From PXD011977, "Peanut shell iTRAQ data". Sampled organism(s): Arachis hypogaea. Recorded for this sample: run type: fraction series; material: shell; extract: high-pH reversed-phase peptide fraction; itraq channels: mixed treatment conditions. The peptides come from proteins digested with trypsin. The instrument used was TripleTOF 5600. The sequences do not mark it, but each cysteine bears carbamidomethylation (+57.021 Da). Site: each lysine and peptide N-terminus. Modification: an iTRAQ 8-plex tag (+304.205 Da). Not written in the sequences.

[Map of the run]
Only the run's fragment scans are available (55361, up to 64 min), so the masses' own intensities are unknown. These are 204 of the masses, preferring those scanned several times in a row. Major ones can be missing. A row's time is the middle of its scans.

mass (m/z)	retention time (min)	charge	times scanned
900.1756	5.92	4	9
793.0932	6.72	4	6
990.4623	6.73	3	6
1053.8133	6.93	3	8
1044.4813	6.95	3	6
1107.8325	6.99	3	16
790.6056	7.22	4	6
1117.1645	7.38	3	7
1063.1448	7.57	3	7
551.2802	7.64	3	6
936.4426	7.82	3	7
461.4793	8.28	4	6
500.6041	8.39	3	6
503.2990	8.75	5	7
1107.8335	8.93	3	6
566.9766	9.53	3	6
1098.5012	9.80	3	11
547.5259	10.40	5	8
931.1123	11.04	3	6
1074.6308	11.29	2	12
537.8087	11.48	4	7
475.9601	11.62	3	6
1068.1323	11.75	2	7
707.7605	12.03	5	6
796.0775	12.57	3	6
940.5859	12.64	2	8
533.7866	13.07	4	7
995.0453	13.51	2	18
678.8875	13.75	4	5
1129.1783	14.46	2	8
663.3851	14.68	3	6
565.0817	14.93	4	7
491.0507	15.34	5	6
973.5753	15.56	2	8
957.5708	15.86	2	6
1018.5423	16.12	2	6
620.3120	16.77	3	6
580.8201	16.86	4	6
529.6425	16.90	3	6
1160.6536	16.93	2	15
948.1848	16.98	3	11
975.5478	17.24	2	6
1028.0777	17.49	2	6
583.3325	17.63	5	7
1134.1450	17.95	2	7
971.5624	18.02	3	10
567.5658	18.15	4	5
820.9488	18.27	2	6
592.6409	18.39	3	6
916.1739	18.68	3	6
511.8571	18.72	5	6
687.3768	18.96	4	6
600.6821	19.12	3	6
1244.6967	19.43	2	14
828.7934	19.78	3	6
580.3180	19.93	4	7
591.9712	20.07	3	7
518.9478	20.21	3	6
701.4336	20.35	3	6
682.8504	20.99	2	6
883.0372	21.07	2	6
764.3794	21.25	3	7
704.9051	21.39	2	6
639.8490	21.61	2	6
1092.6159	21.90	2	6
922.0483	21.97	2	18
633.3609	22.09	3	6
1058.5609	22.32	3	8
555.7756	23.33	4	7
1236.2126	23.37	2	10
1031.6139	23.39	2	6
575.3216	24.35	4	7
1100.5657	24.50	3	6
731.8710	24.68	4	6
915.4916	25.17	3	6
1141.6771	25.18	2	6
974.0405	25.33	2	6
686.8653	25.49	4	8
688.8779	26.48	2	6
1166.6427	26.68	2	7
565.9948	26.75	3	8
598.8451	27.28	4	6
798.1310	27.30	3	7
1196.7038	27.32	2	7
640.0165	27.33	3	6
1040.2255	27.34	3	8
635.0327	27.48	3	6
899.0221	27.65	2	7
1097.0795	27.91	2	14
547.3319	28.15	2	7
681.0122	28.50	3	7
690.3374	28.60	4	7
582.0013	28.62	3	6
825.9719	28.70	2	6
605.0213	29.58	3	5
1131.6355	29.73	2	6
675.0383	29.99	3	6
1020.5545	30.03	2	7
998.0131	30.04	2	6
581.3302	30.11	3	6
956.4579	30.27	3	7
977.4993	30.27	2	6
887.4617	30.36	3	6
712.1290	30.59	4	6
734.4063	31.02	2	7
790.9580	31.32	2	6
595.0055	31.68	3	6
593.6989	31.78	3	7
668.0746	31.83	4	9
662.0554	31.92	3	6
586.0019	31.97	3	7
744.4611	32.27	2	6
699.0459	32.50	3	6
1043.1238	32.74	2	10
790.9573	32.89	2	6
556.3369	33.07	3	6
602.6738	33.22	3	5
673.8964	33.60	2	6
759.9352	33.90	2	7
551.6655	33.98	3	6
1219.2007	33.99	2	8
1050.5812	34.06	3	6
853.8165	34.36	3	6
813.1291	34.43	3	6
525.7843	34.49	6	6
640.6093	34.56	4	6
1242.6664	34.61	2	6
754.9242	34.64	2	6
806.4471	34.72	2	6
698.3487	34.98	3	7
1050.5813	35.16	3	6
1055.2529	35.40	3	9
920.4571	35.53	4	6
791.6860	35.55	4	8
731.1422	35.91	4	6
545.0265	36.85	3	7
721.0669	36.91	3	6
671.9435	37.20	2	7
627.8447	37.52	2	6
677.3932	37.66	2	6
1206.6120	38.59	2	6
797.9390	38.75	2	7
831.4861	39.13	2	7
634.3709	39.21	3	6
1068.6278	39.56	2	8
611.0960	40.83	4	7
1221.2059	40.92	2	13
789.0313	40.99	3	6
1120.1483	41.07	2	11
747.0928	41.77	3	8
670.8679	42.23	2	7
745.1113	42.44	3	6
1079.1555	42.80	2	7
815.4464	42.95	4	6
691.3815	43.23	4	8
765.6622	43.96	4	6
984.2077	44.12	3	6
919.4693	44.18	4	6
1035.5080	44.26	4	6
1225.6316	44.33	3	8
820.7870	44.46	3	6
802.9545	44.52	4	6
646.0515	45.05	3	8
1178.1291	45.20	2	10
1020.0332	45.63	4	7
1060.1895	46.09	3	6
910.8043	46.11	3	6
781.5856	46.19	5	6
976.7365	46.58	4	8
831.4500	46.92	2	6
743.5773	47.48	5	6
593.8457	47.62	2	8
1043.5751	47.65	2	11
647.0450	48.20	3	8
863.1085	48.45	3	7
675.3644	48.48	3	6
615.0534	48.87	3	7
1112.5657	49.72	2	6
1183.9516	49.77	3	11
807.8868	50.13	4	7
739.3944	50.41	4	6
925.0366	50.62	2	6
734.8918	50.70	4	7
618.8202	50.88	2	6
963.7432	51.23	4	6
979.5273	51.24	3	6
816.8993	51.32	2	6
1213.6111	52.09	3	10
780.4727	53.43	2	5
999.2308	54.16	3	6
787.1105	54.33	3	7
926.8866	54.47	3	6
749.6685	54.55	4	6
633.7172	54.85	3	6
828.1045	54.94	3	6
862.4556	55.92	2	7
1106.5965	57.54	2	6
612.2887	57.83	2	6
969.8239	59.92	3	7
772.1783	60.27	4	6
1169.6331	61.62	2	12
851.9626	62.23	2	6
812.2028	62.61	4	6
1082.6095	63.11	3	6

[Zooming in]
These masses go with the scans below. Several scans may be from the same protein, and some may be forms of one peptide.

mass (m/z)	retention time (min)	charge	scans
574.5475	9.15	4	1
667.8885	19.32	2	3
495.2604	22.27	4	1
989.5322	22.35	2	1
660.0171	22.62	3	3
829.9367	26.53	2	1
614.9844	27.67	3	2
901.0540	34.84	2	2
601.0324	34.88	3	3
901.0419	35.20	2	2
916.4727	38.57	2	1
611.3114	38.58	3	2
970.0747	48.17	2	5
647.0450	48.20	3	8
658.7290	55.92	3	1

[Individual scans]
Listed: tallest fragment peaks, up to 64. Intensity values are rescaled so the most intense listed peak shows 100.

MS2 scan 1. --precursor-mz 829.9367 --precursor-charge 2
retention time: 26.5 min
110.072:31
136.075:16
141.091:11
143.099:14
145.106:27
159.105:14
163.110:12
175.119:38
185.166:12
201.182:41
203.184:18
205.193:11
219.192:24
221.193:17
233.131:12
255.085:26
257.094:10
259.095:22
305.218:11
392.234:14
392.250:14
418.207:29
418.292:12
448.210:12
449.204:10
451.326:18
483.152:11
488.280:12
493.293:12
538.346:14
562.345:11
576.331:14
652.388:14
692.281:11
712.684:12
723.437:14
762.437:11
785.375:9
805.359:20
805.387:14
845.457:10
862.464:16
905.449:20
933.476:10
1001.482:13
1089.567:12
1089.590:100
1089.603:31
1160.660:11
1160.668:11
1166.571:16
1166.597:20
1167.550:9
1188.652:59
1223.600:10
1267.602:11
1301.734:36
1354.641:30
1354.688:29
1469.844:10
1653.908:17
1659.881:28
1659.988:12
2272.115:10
Proposed sequence: STPYILFDQDR
Estimated confidence: outside chance, 35%
Protein: BED-type domain-containing protein (Ahy_A01g001245, A0A445EMG9), if the peptide is right
Peaks accounted for: 136.075 [imm Y] | 175.119 [y1] | 392.250 [b1] | 418.207 [y3] | 493.293 [b2] | 562.345 [a3] | 1166.597 [y9]

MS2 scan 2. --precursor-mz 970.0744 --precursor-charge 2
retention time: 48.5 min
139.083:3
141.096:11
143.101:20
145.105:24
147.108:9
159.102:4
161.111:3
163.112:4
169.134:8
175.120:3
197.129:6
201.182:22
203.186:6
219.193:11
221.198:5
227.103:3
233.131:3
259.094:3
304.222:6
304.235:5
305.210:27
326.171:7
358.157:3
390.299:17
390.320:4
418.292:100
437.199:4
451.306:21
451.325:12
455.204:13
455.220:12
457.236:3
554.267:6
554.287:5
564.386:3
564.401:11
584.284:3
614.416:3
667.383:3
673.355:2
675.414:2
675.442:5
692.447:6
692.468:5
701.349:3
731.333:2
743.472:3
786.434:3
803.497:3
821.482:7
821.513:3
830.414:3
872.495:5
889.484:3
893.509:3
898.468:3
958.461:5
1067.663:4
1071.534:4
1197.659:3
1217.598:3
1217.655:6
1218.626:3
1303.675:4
Proposed sequence: IPVEEVFEQLK
Estimated confidence: secure, 99%
Protein: Plasma membrane ATPase (Ahy_A04g020463, A0A445DHT1)
Peaks accounted for: 326.171 [int(PVE)] | 390.299 [a1] | 418.292 [b1] | 451.325 [y1] | 554.287 [int(PVEEV)] | 564.401 [y2] | 614.416 [b3] | 675.442 [y3-NH3] | 692.468 [y3] | 701.349 [int(PVEEVF)] | 743.472 [b4] | 803.497 [y4-H2O] | 821.513 [y4] | 872.495 [b5]

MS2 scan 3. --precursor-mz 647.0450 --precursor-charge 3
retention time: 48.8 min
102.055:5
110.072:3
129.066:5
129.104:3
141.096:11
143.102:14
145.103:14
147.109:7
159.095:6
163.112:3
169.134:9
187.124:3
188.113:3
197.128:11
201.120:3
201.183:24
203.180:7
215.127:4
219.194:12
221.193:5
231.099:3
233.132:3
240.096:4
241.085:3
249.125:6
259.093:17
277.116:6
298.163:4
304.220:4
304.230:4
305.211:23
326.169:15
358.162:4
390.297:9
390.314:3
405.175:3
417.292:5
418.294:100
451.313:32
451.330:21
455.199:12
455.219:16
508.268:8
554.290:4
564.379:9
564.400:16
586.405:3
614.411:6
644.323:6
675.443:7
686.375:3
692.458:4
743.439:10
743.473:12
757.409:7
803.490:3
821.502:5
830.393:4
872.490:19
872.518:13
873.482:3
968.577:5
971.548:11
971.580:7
Same neutral mass as scan 2, at another charge and at about the same time. Shared peaks include scan 2's b1, b3, b4, b5, y2, y3 and y4.
Proposed sequence: IPVEEVFEQLK
Estimated confidence: secure, 99%
Protein: Plasma membrane ATPase (Ahy_A04g020463, A0A445DHT1)
Peaks accounted for: 102.055 [imm E] | 305.211 [intact tag] | 326.169 [int(PVE)] | 358.162 [int(VEE)] | 390.297 [a1] | 405.175 [int(FEQ)] | 418.294 [b1] | 451.313 [y1] | 564.400 [y2] | 614.411 [b3] | 675.443 [y3-NH3] | 692.458 [y3] | 743.473 [b4] | 803.490 [y4-H2O] | 821.502 [y4] | 872.490 [b5] | 968.577 [y5] | 971.580 [b6]

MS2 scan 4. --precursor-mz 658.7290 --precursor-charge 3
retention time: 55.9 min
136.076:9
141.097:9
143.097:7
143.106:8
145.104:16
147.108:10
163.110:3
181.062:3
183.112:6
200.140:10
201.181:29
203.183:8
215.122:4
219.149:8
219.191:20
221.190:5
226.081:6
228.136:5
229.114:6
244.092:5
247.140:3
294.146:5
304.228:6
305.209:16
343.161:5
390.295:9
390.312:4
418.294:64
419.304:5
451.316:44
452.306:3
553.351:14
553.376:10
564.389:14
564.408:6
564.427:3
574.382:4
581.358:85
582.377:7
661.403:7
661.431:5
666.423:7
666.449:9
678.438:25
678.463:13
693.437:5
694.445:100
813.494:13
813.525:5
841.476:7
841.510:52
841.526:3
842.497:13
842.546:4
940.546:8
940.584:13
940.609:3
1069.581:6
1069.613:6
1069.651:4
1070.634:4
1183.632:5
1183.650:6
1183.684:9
Proposed sequence: LYLFVENINLK
Estimated confidence: secure, 99%
Protein: Uncharacterized protein (Ahy_A01g004696, A0A445EWU9)
Peaks accounted for: 136.076 [imm Y] | 226.081 [int(EN-H2O)] | 244.092 [int(EN)] | 305.209 [intact tag] | 343.161 [int(VEN)] | 390.295 [a1] | 418.294 [b1] | 451.316 [y1] | 553.376 [a2] | 564.408 [y2] | 581.358 [b2] | 661.431 [y3-NH3] | 666.449 [a3] | 678.438 [y3] | 694.445 [b3] | 841.510 [b4] | 940.584 [b5] | 1069.613 [b6] | 1183.650 [b7]

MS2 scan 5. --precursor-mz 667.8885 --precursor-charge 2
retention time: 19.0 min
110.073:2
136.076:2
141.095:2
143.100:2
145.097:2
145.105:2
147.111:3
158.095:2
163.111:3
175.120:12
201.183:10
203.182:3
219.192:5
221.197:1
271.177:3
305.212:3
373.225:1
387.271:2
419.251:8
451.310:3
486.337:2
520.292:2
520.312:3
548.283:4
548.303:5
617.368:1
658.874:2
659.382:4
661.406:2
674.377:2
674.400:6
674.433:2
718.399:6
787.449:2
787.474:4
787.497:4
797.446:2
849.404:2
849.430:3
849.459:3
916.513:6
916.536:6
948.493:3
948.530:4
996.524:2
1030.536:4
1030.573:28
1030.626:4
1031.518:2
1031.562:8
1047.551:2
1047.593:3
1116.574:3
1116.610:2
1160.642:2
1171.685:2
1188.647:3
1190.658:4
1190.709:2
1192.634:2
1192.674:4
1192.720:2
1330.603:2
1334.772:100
Proposed sequence: NEIGMVVIR
Estimated confidence: secure, 99%
Protein: Small nuclear ribonucleoprotein G (Ahy_A10g047164, A0A445B1U5)
Peaks accounted for: 158.095 [y1-NH3] | 175.120 [y1] | 271.177 [y2-NH3] | 305.212 [intact tag] | 387.271 [y3] | 419.251 [b1] | 486.337 [y4] | 520.312 [a2] | 548.303 [b2] | 617.368 [y5] | 658.874 [prec-H2O++] | 659.382 [prec-NH3++] | 674.400 [y6] | 718.399 [b4] | 787.497 [y7] | 849.430 [b5] | 916.536 [y8] | 948.530 [b6] | 1030.573 [b7-NH3] | 1047.593 [b7] | 1334.772 [prec]

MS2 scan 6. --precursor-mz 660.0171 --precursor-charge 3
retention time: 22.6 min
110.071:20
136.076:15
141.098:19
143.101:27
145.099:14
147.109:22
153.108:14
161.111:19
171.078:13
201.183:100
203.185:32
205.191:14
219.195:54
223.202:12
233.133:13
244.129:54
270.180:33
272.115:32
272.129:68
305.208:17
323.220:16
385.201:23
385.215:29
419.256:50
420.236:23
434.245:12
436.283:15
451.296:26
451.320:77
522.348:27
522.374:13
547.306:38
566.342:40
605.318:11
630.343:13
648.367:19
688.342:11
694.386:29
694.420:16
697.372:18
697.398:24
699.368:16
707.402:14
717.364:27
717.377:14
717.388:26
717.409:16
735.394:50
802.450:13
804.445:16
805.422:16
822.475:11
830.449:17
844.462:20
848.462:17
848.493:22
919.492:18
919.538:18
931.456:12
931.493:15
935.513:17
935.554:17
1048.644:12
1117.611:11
Proposed sequence: NQTSLAQSFMDK
Estimated confidence: secure, 99%
Protein: Sulfite reductase [ferredoxin], chloroplastic (Ahy_B03g067018, A0A445A5G2)
Peaks accounted for: 419.256 [b1] | 451.320 [y1] | 547.306 [b2] | 566.342 [y2] | 630.343 [b3-H2O] | 648.367 [b3] | 697.398 [y3] | 707.402 [a4] | 717.388 [b4-H2O] | 735.394 [b4] | 844.462 [y4] | 848.493 [b5] | 919.538 [b6] | 931.493 [y5]

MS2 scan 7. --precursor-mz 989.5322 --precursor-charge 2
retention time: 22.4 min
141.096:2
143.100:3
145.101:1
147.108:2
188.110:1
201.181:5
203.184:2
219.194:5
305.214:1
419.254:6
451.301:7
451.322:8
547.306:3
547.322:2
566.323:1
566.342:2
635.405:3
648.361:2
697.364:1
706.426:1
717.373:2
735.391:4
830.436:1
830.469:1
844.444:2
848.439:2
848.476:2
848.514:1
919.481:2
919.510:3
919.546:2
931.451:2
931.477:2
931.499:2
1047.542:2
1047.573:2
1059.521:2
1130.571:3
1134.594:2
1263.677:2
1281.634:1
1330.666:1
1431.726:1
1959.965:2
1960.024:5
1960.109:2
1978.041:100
Same neutral mass as scan 6, at another charge and at about the same time. Shared peaks include scan 6's b1, b3, b4, b5, y1, y2, y4 and y5.
Proposed sequence: NQTSLAQSFMDK
Estimated confidence: secure, 99%
Protein: Sulfite reductase [ferredoxin], chloroplastic (Ahy_B03g067018, A0A445A5G2)
Peaks accounted for: 305.214 [intact tag] | 419.254 [b1] | 451.322 [y1] | 547.322 [b2] | 566.342 [y2] | 648.361 [b3] | 717.373 [b4-H2O] | 735.391 [b4] | 830.469 [b5-H2O] | 844.444 [y4] | 848.476 [b5] | 919.510 [b6] | 931.477 [y5] | 1047.573 [b7] | 1130.571 [y7] | 1134.594 [b8] | 1263.677 [b9-H2O] | 1431.726 [y10] | 1978.041 [prec]

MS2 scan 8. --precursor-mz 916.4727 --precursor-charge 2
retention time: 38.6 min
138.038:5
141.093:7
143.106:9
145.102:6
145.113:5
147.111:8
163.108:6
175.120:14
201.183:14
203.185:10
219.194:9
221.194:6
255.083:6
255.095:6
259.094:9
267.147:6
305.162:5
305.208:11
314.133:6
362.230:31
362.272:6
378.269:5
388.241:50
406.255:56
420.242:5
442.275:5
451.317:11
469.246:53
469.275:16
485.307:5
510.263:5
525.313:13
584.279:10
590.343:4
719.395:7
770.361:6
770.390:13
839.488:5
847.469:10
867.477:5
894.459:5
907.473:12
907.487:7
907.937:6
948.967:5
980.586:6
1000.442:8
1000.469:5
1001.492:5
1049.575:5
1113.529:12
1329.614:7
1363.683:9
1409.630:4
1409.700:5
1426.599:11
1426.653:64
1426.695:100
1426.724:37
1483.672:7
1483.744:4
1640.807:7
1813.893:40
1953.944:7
Proposed sequence: TPSELTESVDFFR
Estimated confidence: secure, 99%
Protein: Chalcone-flavonone isomerase family protein (Ahy_A09g041791, A0A445BDU0)
Peaks accounted for: 175.120 [y1] | 305.162 [y2-NH3] | 314.133 [int(PSE)] | 378.269 [a1] | 406.255 [b1] | 485.307 [b2-H2O] | 584.279 [y4] | 590.343 [b3] | 719.395 [b4] | 770.390 [y6] | 907.473 [prec-H2O++] | 1000.469 [y8] | 1329.614 [y11] | 1363.683 [b10] | 1426.695 [y12]

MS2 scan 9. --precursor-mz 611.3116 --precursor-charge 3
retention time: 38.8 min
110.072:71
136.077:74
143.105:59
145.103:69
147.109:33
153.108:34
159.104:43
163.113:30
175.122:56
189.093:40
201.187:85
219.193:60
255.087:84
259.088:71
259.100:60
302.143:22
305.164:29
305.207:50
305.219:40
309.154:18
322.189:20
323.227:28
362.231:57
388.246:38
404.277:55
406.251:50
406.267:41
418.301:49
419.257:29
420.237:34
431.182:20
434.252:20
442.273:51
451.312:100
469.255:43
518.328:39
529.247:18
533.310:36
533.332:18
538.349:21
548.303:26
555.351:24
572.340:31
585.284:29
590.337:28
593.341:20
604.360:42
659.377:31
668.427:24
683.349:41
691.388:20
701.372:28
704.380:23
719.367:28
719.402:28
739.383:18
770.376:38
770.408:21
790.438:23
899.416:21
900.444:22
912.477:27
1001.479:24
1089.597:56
Same neutral mass as scan 8, at another charge and at about the same time. The peaks in common include that scan's b3, y1 and y6.
Proposed sequence: TPSELTESVDFFR
Estimated confidence: secure, 99%
Protein: Chalcone-flavonone isomerase family protein (Ahy_A09g041791, A0A445BDU0)
Peaks accounted for: 175.122 [y1] | 305.164 [y2-NH3] | 322.189 [y2] | 406.267 [b1] | 469.255 [y3] | 572.340 [b3-H2O] | 590.337 [b3] | 683.349 [y5] | 701.372 [b4-H2O] | 770.376 [y6] | 899.416 [y7]

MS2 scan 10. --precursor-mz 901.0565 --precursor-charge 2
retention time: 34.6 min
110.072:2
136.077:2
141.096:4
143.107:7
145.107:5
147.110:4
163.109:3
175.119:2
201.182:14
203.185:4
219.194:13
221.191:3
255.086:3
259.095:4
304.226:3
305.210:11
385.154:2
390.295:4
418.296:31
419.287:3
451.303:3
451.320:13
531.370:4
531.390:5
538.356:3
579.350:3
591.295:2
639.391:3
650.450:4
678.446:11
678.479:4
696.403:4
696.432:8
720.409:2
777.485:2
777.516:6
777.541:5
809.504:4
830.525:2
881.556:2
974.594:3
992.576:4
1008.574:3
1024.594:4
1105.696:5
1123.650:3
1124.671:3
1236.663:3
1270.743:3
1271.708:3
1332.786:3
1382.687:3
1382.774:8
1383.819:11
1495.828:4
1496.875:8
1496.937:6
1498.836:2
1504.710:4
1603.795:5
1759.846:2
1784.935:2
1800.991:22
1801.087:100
Proposed sequence: ILFVSQIGTSK
Estimated confidence: secure, 99%
Protein: Uncharacterized protein (Ahy_A01g004696, A0A445EWU9)
Peaks accounted for: 390.295 [a1] | 418.296 [b1] | 451.320 [y1] | 531.390 [b2] | 538.356 [y2] | 639.391 [y3] | 650.450 [a3] | 678.446 [b3] | 696.432 [y4] | 777.516 [b4] | 809.504 [y5] | 974.594 [b6-H2O] | 1024.594 [y7] | 1105.696 [b7] | 1123.650 [y8] | 1270.743 [y9] | 1332.786 [b10-H2O] | 1383.819 [y10]

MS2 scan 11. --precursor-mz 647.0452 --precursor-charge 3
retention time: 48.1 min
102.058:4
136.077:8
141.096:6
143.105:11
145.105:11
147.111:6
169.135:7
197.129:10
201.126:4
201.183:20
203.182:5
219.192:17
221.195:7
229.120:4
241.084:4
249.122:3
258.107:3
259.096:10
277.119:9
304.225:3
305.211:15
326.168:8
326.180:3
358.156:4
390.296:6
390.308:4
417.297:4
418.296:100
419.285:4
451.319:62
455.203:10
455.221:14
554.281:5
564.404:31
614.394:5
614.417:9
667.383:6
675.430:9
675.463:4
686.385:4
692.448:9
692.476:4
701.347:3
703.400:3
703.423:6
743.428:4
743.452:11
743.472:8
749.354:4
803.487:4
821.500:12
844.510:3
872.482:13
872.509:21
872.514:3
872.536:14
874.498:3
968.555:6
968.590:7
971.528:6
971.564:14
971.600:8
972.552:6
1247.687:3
Same precursor as scan 3. Recurring here: that scan's b1, b3, b5, b6, y1, y2, y3 and y4.
Proposed sequence: IPVEEVFEQLK
Estimated confidence: secure, 99%
Protein: Plasma membrane ATPase (Ahy_A04g020463, A0A445DHT1)
Peaks accounted for: 169.135 [int(PV-CO)] | 197.129 [int(PV)] | 229.120 [int(VE)] | 249.122 [int(FE-CO)] | 258.107 [int(EQ)] | 277.119 [int(FE)] | 305.211 [intact tag] | 326.168 [int(PVE)] | 390.296 [a1] | 418.296 [b1] | 451.319 [y1] | 554.281 [int(PVEEV)] | 564.404 [y2] | 614.417 [b3] | 675.430 [y3-NH3] | 692.448 [y3] | 701.347 [int(PVEEVF)] | 743.452 [b4] | 803.487 [y4-H2O] | 821.500 [y4] | 844.510 [a5] | 872.509 [b5] | 968.555 [y5] | 971.564 [b6] | 1247.687 [b8]

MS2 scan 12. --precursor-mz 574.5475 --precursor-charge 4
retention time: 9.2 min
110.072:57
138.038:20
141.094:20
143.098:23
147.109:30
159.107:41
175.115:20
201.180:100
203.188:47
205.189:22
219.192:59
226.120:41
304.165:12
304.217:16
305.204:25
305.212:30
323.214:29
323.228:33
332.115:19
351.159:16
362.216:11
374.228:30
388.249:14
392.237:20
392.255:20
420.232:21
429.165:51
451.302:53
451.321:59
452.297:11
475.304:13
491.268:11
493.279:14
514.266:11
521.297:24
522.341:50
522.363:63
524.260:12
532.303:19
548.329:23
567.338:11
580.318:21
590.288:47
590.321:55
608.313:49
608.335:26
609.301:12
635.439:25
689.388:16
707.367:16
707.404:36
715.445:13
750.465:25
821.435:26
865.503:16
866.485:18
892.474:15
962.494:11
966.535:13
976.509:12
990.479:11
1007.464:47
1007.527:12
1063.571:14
Proposed sequence: SESVNADPQPTN[Deamidated]DLAK
Estimated confidence: secure, 98%
Protein: BED-type domain-containing protein (Ahy_A01g001245, A0A445EMG9)
Peaks accounted for: 305.212 [intact tag] | 392.237 [b1] | 429.165 [int(PTN[Deamidated]D)] | 451.321 [y1] | 521.297 [b2] | 522.363 [y2] | 532.303 [y7++] | 580.318 [a3] | 590.321 [b3-H2O] | 608.313 [b3] | 635.439 [y3] | 689.388 [b4-H2O] | 707.404 [b4] | 750.465 [y4] | 821.435 [b5] | 865.503 [y5] | 892.474 [b6] | 966.535 [y6] | 990.479 [b7-NH3]

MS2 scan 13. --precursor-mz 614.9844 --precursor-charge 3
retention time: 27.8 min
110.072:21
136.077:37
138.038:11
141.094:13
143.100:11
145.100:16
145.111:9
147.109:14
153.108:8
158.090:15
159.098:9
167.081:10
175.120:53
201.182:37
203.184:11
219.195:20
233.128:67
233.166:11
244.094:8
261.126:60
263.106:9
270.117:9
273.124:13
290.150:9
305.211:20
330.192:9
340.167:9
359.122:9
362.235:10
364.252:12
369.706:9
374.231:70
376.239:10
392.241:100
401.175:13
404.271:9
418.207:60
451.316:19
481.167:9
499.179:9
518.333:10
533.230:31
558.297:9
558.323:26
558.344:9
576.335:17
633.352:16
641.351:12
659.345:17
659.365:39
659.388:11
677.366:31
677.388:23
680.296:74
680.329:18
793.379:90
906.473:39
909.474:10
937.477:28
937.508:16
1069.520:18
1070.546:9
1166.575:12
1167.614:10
Proposed sequence: SPSTPYILFDQDR
Estimated confidence: secure, 99%
Protein: BED-type domain-containing protein (Ahy_A01g001245, A0A445EMG9)
Peaks accounted for: 136.077 [imm Y] | 158.090 [y1-NH3] | 175.120 [y1] | 244.094 [int(DQ)] | 273.124 [y2-NH3] | 290.150 [y2] | 305.211 [intact tag] | 364.252 [a1] | 392.241 [b1] | 401.175 [y3-NH3] | 418.207 [y3] | 533.230 [y4] | 558.323 [b3-H2O] | 576.335 [b3] | 659.365 [b4-H2O] | 677.366 [b4] | 680.296 [y5] | 793.379 [y6] | 906.473 [y7] | 937.508 [b6] | 1069.520 [y8] | 1166.575 [y9]

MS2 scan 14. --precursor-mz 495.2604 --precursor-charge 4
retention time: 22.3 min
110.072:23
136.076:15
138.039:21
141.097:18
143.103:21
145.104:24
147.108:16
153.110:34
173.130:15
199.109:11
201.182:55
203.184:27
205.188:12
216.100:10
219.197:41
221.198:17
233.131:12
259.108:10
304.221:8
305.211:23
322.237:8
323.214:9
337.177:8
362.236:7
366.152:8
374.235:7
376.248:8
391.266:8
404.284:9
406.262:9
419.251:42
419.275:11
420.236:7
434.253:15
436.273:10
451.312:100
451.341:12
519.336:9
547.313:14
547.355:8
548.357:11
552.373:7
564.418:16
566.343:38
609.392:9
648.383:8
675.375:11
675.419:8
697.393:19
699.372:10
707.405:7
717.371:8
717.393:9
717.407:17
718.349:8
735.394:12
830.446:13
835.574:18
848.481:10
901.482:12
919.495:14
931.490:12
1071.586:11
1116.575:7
Same neutral mass as scan 6, in a different charge state and at about the same time. Shared peaks include that scan's b1, b2, b4, b5, y1, y2, y3 and y5.
Proposed sequence: NQTSLAQSFMDK
Estimated confidence: secure, 99%
Protein: Sulfite reductase [ferredoxin], chloroplastic (Ahy_B03g067018, A0A445A5G2)
Peaks accounted for: 305.211 [intact tag] | 391.266 [a1] | 419.251 [b1] | 451.312 [y1] | 547.313 [b2] | 566.343 [y2] | 697.393 [y3] | 717.393 [b4-H2O] | 735.394 [b4] | 848.481 [b5] | 931.490 [y5] | 1116.575 [b8-H2O]

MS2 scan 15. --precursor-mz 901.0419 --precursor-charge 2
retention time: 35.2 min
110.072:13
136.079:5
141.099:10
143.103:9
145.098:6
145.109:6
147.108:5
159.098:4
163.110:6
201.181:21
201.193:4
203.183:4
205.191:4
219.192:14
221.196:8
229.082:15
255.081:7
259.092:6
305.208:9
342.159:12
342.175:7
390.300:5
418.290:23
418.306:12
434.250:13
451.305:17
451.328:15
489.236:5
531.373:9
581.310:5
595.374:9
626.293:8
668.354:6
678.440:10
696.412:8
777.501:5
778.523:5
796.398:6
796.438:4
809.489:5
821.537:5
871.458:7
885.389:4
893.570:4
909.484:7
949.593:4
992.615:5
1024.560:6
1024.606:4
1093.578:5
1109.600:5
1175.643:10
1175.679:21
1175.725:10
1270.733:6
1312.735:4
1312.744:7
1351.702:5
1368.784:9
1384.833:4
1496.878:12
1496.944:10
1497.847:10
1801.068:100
The same precursor as scan 10. The peaks in common include that scan's b1, b3, b4, y5, y7 and y9.
Proposed sequence: ILFVSQIGTSK
Estimated confidence: probable, 90%
Protein: Uncharacterized protein (Ahy_A01g004696, A0A445EWU9)
Peaks accounted for: 305.208 [intact tag] | 390.300 [a1] | 418.290 [b1] | 451.305 [y1] | 531.373 [b2] | 678.440 [b3] | 696.412 [y4] | 777.501 [b4] | 809.489 [y5] | 992.615 [b6] | 1024.606 [y7] | 1270.733 [y9]

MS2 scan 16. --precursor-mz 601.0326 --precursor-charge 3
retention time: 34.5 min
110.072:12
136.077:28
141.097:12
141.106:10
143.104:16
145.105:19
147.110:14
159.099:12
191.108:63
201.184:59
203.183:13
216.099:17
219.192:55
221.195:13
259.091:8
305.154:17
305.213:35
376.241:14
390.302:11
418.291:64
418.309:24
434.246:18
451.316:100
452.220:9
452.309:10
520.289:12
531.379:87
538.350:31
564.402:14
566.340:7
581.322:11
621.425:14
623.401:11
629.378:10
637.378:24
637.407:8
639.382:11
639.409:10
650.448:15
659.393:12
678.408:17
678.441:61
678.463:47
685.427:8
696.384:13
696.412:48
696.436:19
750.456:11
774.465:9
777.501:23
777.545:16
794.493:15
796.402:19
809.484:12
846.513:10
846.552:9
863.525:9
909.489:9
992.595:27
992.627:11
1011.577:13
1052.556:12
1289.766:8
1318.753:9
The same neutral mass as scan 15, at another charge. The peaks in common include scan 15's b1, b2, b3, b4, b6, y1, y4 and y5.
Proposed sequence: ILFVSQIGTSK
Estimated confidence: secure, 99%
Protein: Uncharacterized protein (Ahy_A01g004696, A0A445EWU9)
Peaks accounted for: 305.213 [intact tag] | 390.302 [a1] | 418.291 [b1] | 451.316 [y1] | 531.379 [b2] | 538.350 [y2] | 639.409 [y3] | 650.448 [a3] | 678.408 [y4-H2O] | 678.441 [b3] | 696.412 [y4] | 777.501 [b4] | 809.484 [y5] | 846.552 [b5-H2O] | 992.595 [b6]

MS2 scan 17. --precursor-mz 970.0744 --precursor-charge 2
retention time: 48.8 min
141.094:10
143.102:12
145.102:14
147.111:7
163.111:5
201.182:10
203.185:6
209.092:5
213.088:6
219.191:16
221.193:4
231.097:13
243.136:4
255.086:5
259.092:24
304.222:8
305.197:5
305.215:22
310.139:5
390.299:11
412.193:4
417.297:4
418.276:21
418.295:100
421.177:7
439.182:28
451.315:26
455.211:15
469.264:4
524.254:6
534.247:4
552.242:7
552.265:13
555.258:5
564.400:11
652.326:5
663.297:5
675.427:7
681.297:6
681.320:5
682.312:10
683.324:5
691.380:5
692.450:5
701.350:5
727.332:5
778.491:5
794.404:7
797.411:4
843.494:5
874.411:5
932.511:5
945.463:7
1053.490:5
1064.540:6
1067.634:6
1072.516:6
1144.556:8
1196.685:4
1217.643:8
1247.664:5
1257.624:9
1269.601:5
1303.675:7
The same precursor as scan 2 and at about the same time. Shared peaks include that scan's b1, y1 and y2.
Proposed sequence: IPVEEVFEQLK
Estimated confidence: secure, 99%
Protein: Plasma membrane ATPase (Ahy_A04g020463, A0A445DHT1)
Peaks accounted for: 390.299 [a1] | 418.295 [b1] | 451.315 [y1] | 455.211 [int(PVEE)] | 564.400 [y2] | 675.427 [y3-NH3] | 692.450 [y3] | 701.350 [int(PVEEVF)] | 1067.634 [y6] | 1196.685 [y7] | 1247.664 [b8]

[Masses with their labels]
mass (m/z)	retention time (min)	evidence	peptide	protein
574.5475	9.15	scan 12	SESVNADPQPTN[Deamidated]DLAK	BED-type domain-containing protein (A0A445EMG9)
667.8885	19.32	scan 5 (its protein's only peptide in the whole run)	NEIGMVVIR	Small nuclear ribonucleoprotein G (A0A445B1U5) (rests on one peptide)
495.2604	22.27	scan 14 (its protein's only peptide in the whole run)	NQTSLAQSFMDK	Sulfite reductase [ferredoxin], chloroplastic (A0A445A5G2) (rests on one peptide)
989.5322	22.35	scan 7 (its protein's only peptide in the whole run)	NQTSLAQSFMDK	Sulfite reductase [ferredoxin], chloroplastic (A0A445A5G2) (rests on one peptide)
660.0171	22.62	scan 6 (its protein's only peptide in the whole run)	NQTSLAQSFMDK	Sulfite reductase [ferredoxin], chloroplastic (A0A445A5G2) (rests on one peptide)
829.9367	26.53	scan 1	STPYILFDQDR (only a guess)	BED-type domain-containing protein (A0A445EMG9), if the peptide is right
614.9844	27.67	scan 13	SPSTPYILFDQDR	BED-type domain-containing protein (A0A445EMG9)
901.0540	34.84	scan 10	ILFVSQIGTSK	Uncharacterized protein (A0A445EWU9)
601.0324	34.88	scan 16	ILFVSQIGTSK	Uncharacterized protein (A0A445EWU9)
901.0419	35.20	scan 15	ILFVSQIGTSK	Uncharacterized protein (A0A445EWU9)
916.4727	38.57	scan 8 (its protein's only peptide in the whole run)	TPSELTESVDFFR	Chalcone-flavonone isomerase family protein (A0A445BDU0) (rests on one peptide)
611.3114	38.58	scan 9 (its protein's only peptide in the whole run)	TPSELTESVDFFR	Chalcone-flavonone isomerase family protein (A0A445BDU0) (rests on one peptide)
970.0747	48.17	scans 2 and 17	IPVEEVFEQLK	Plasma membrane ATPase (A0A445DHT1)
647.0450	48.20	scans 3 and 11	IPVEEVFEQLK	Plasma membrane ATPase (A0A445DHT1)
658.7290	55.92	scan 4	LYLFVENINLK	Uncharacterized protein (A0A445EWU9)

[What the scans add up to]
- Scans 4, 10, 15 and 16: 2 peptides of Uncharacterized protein (Ahy_A01g004696, A0A445EWU9). These scans cover residues 118-128 and 298-308 of its 683 residues.
- Scans 12 and 13: 2 peptides of BED-type domain-containing protein (Ahy_A01g001245, A0A445EMG9). These scans cover residues 61-76 and 578-590 of its 919 residues. Scan 1 may belong here too.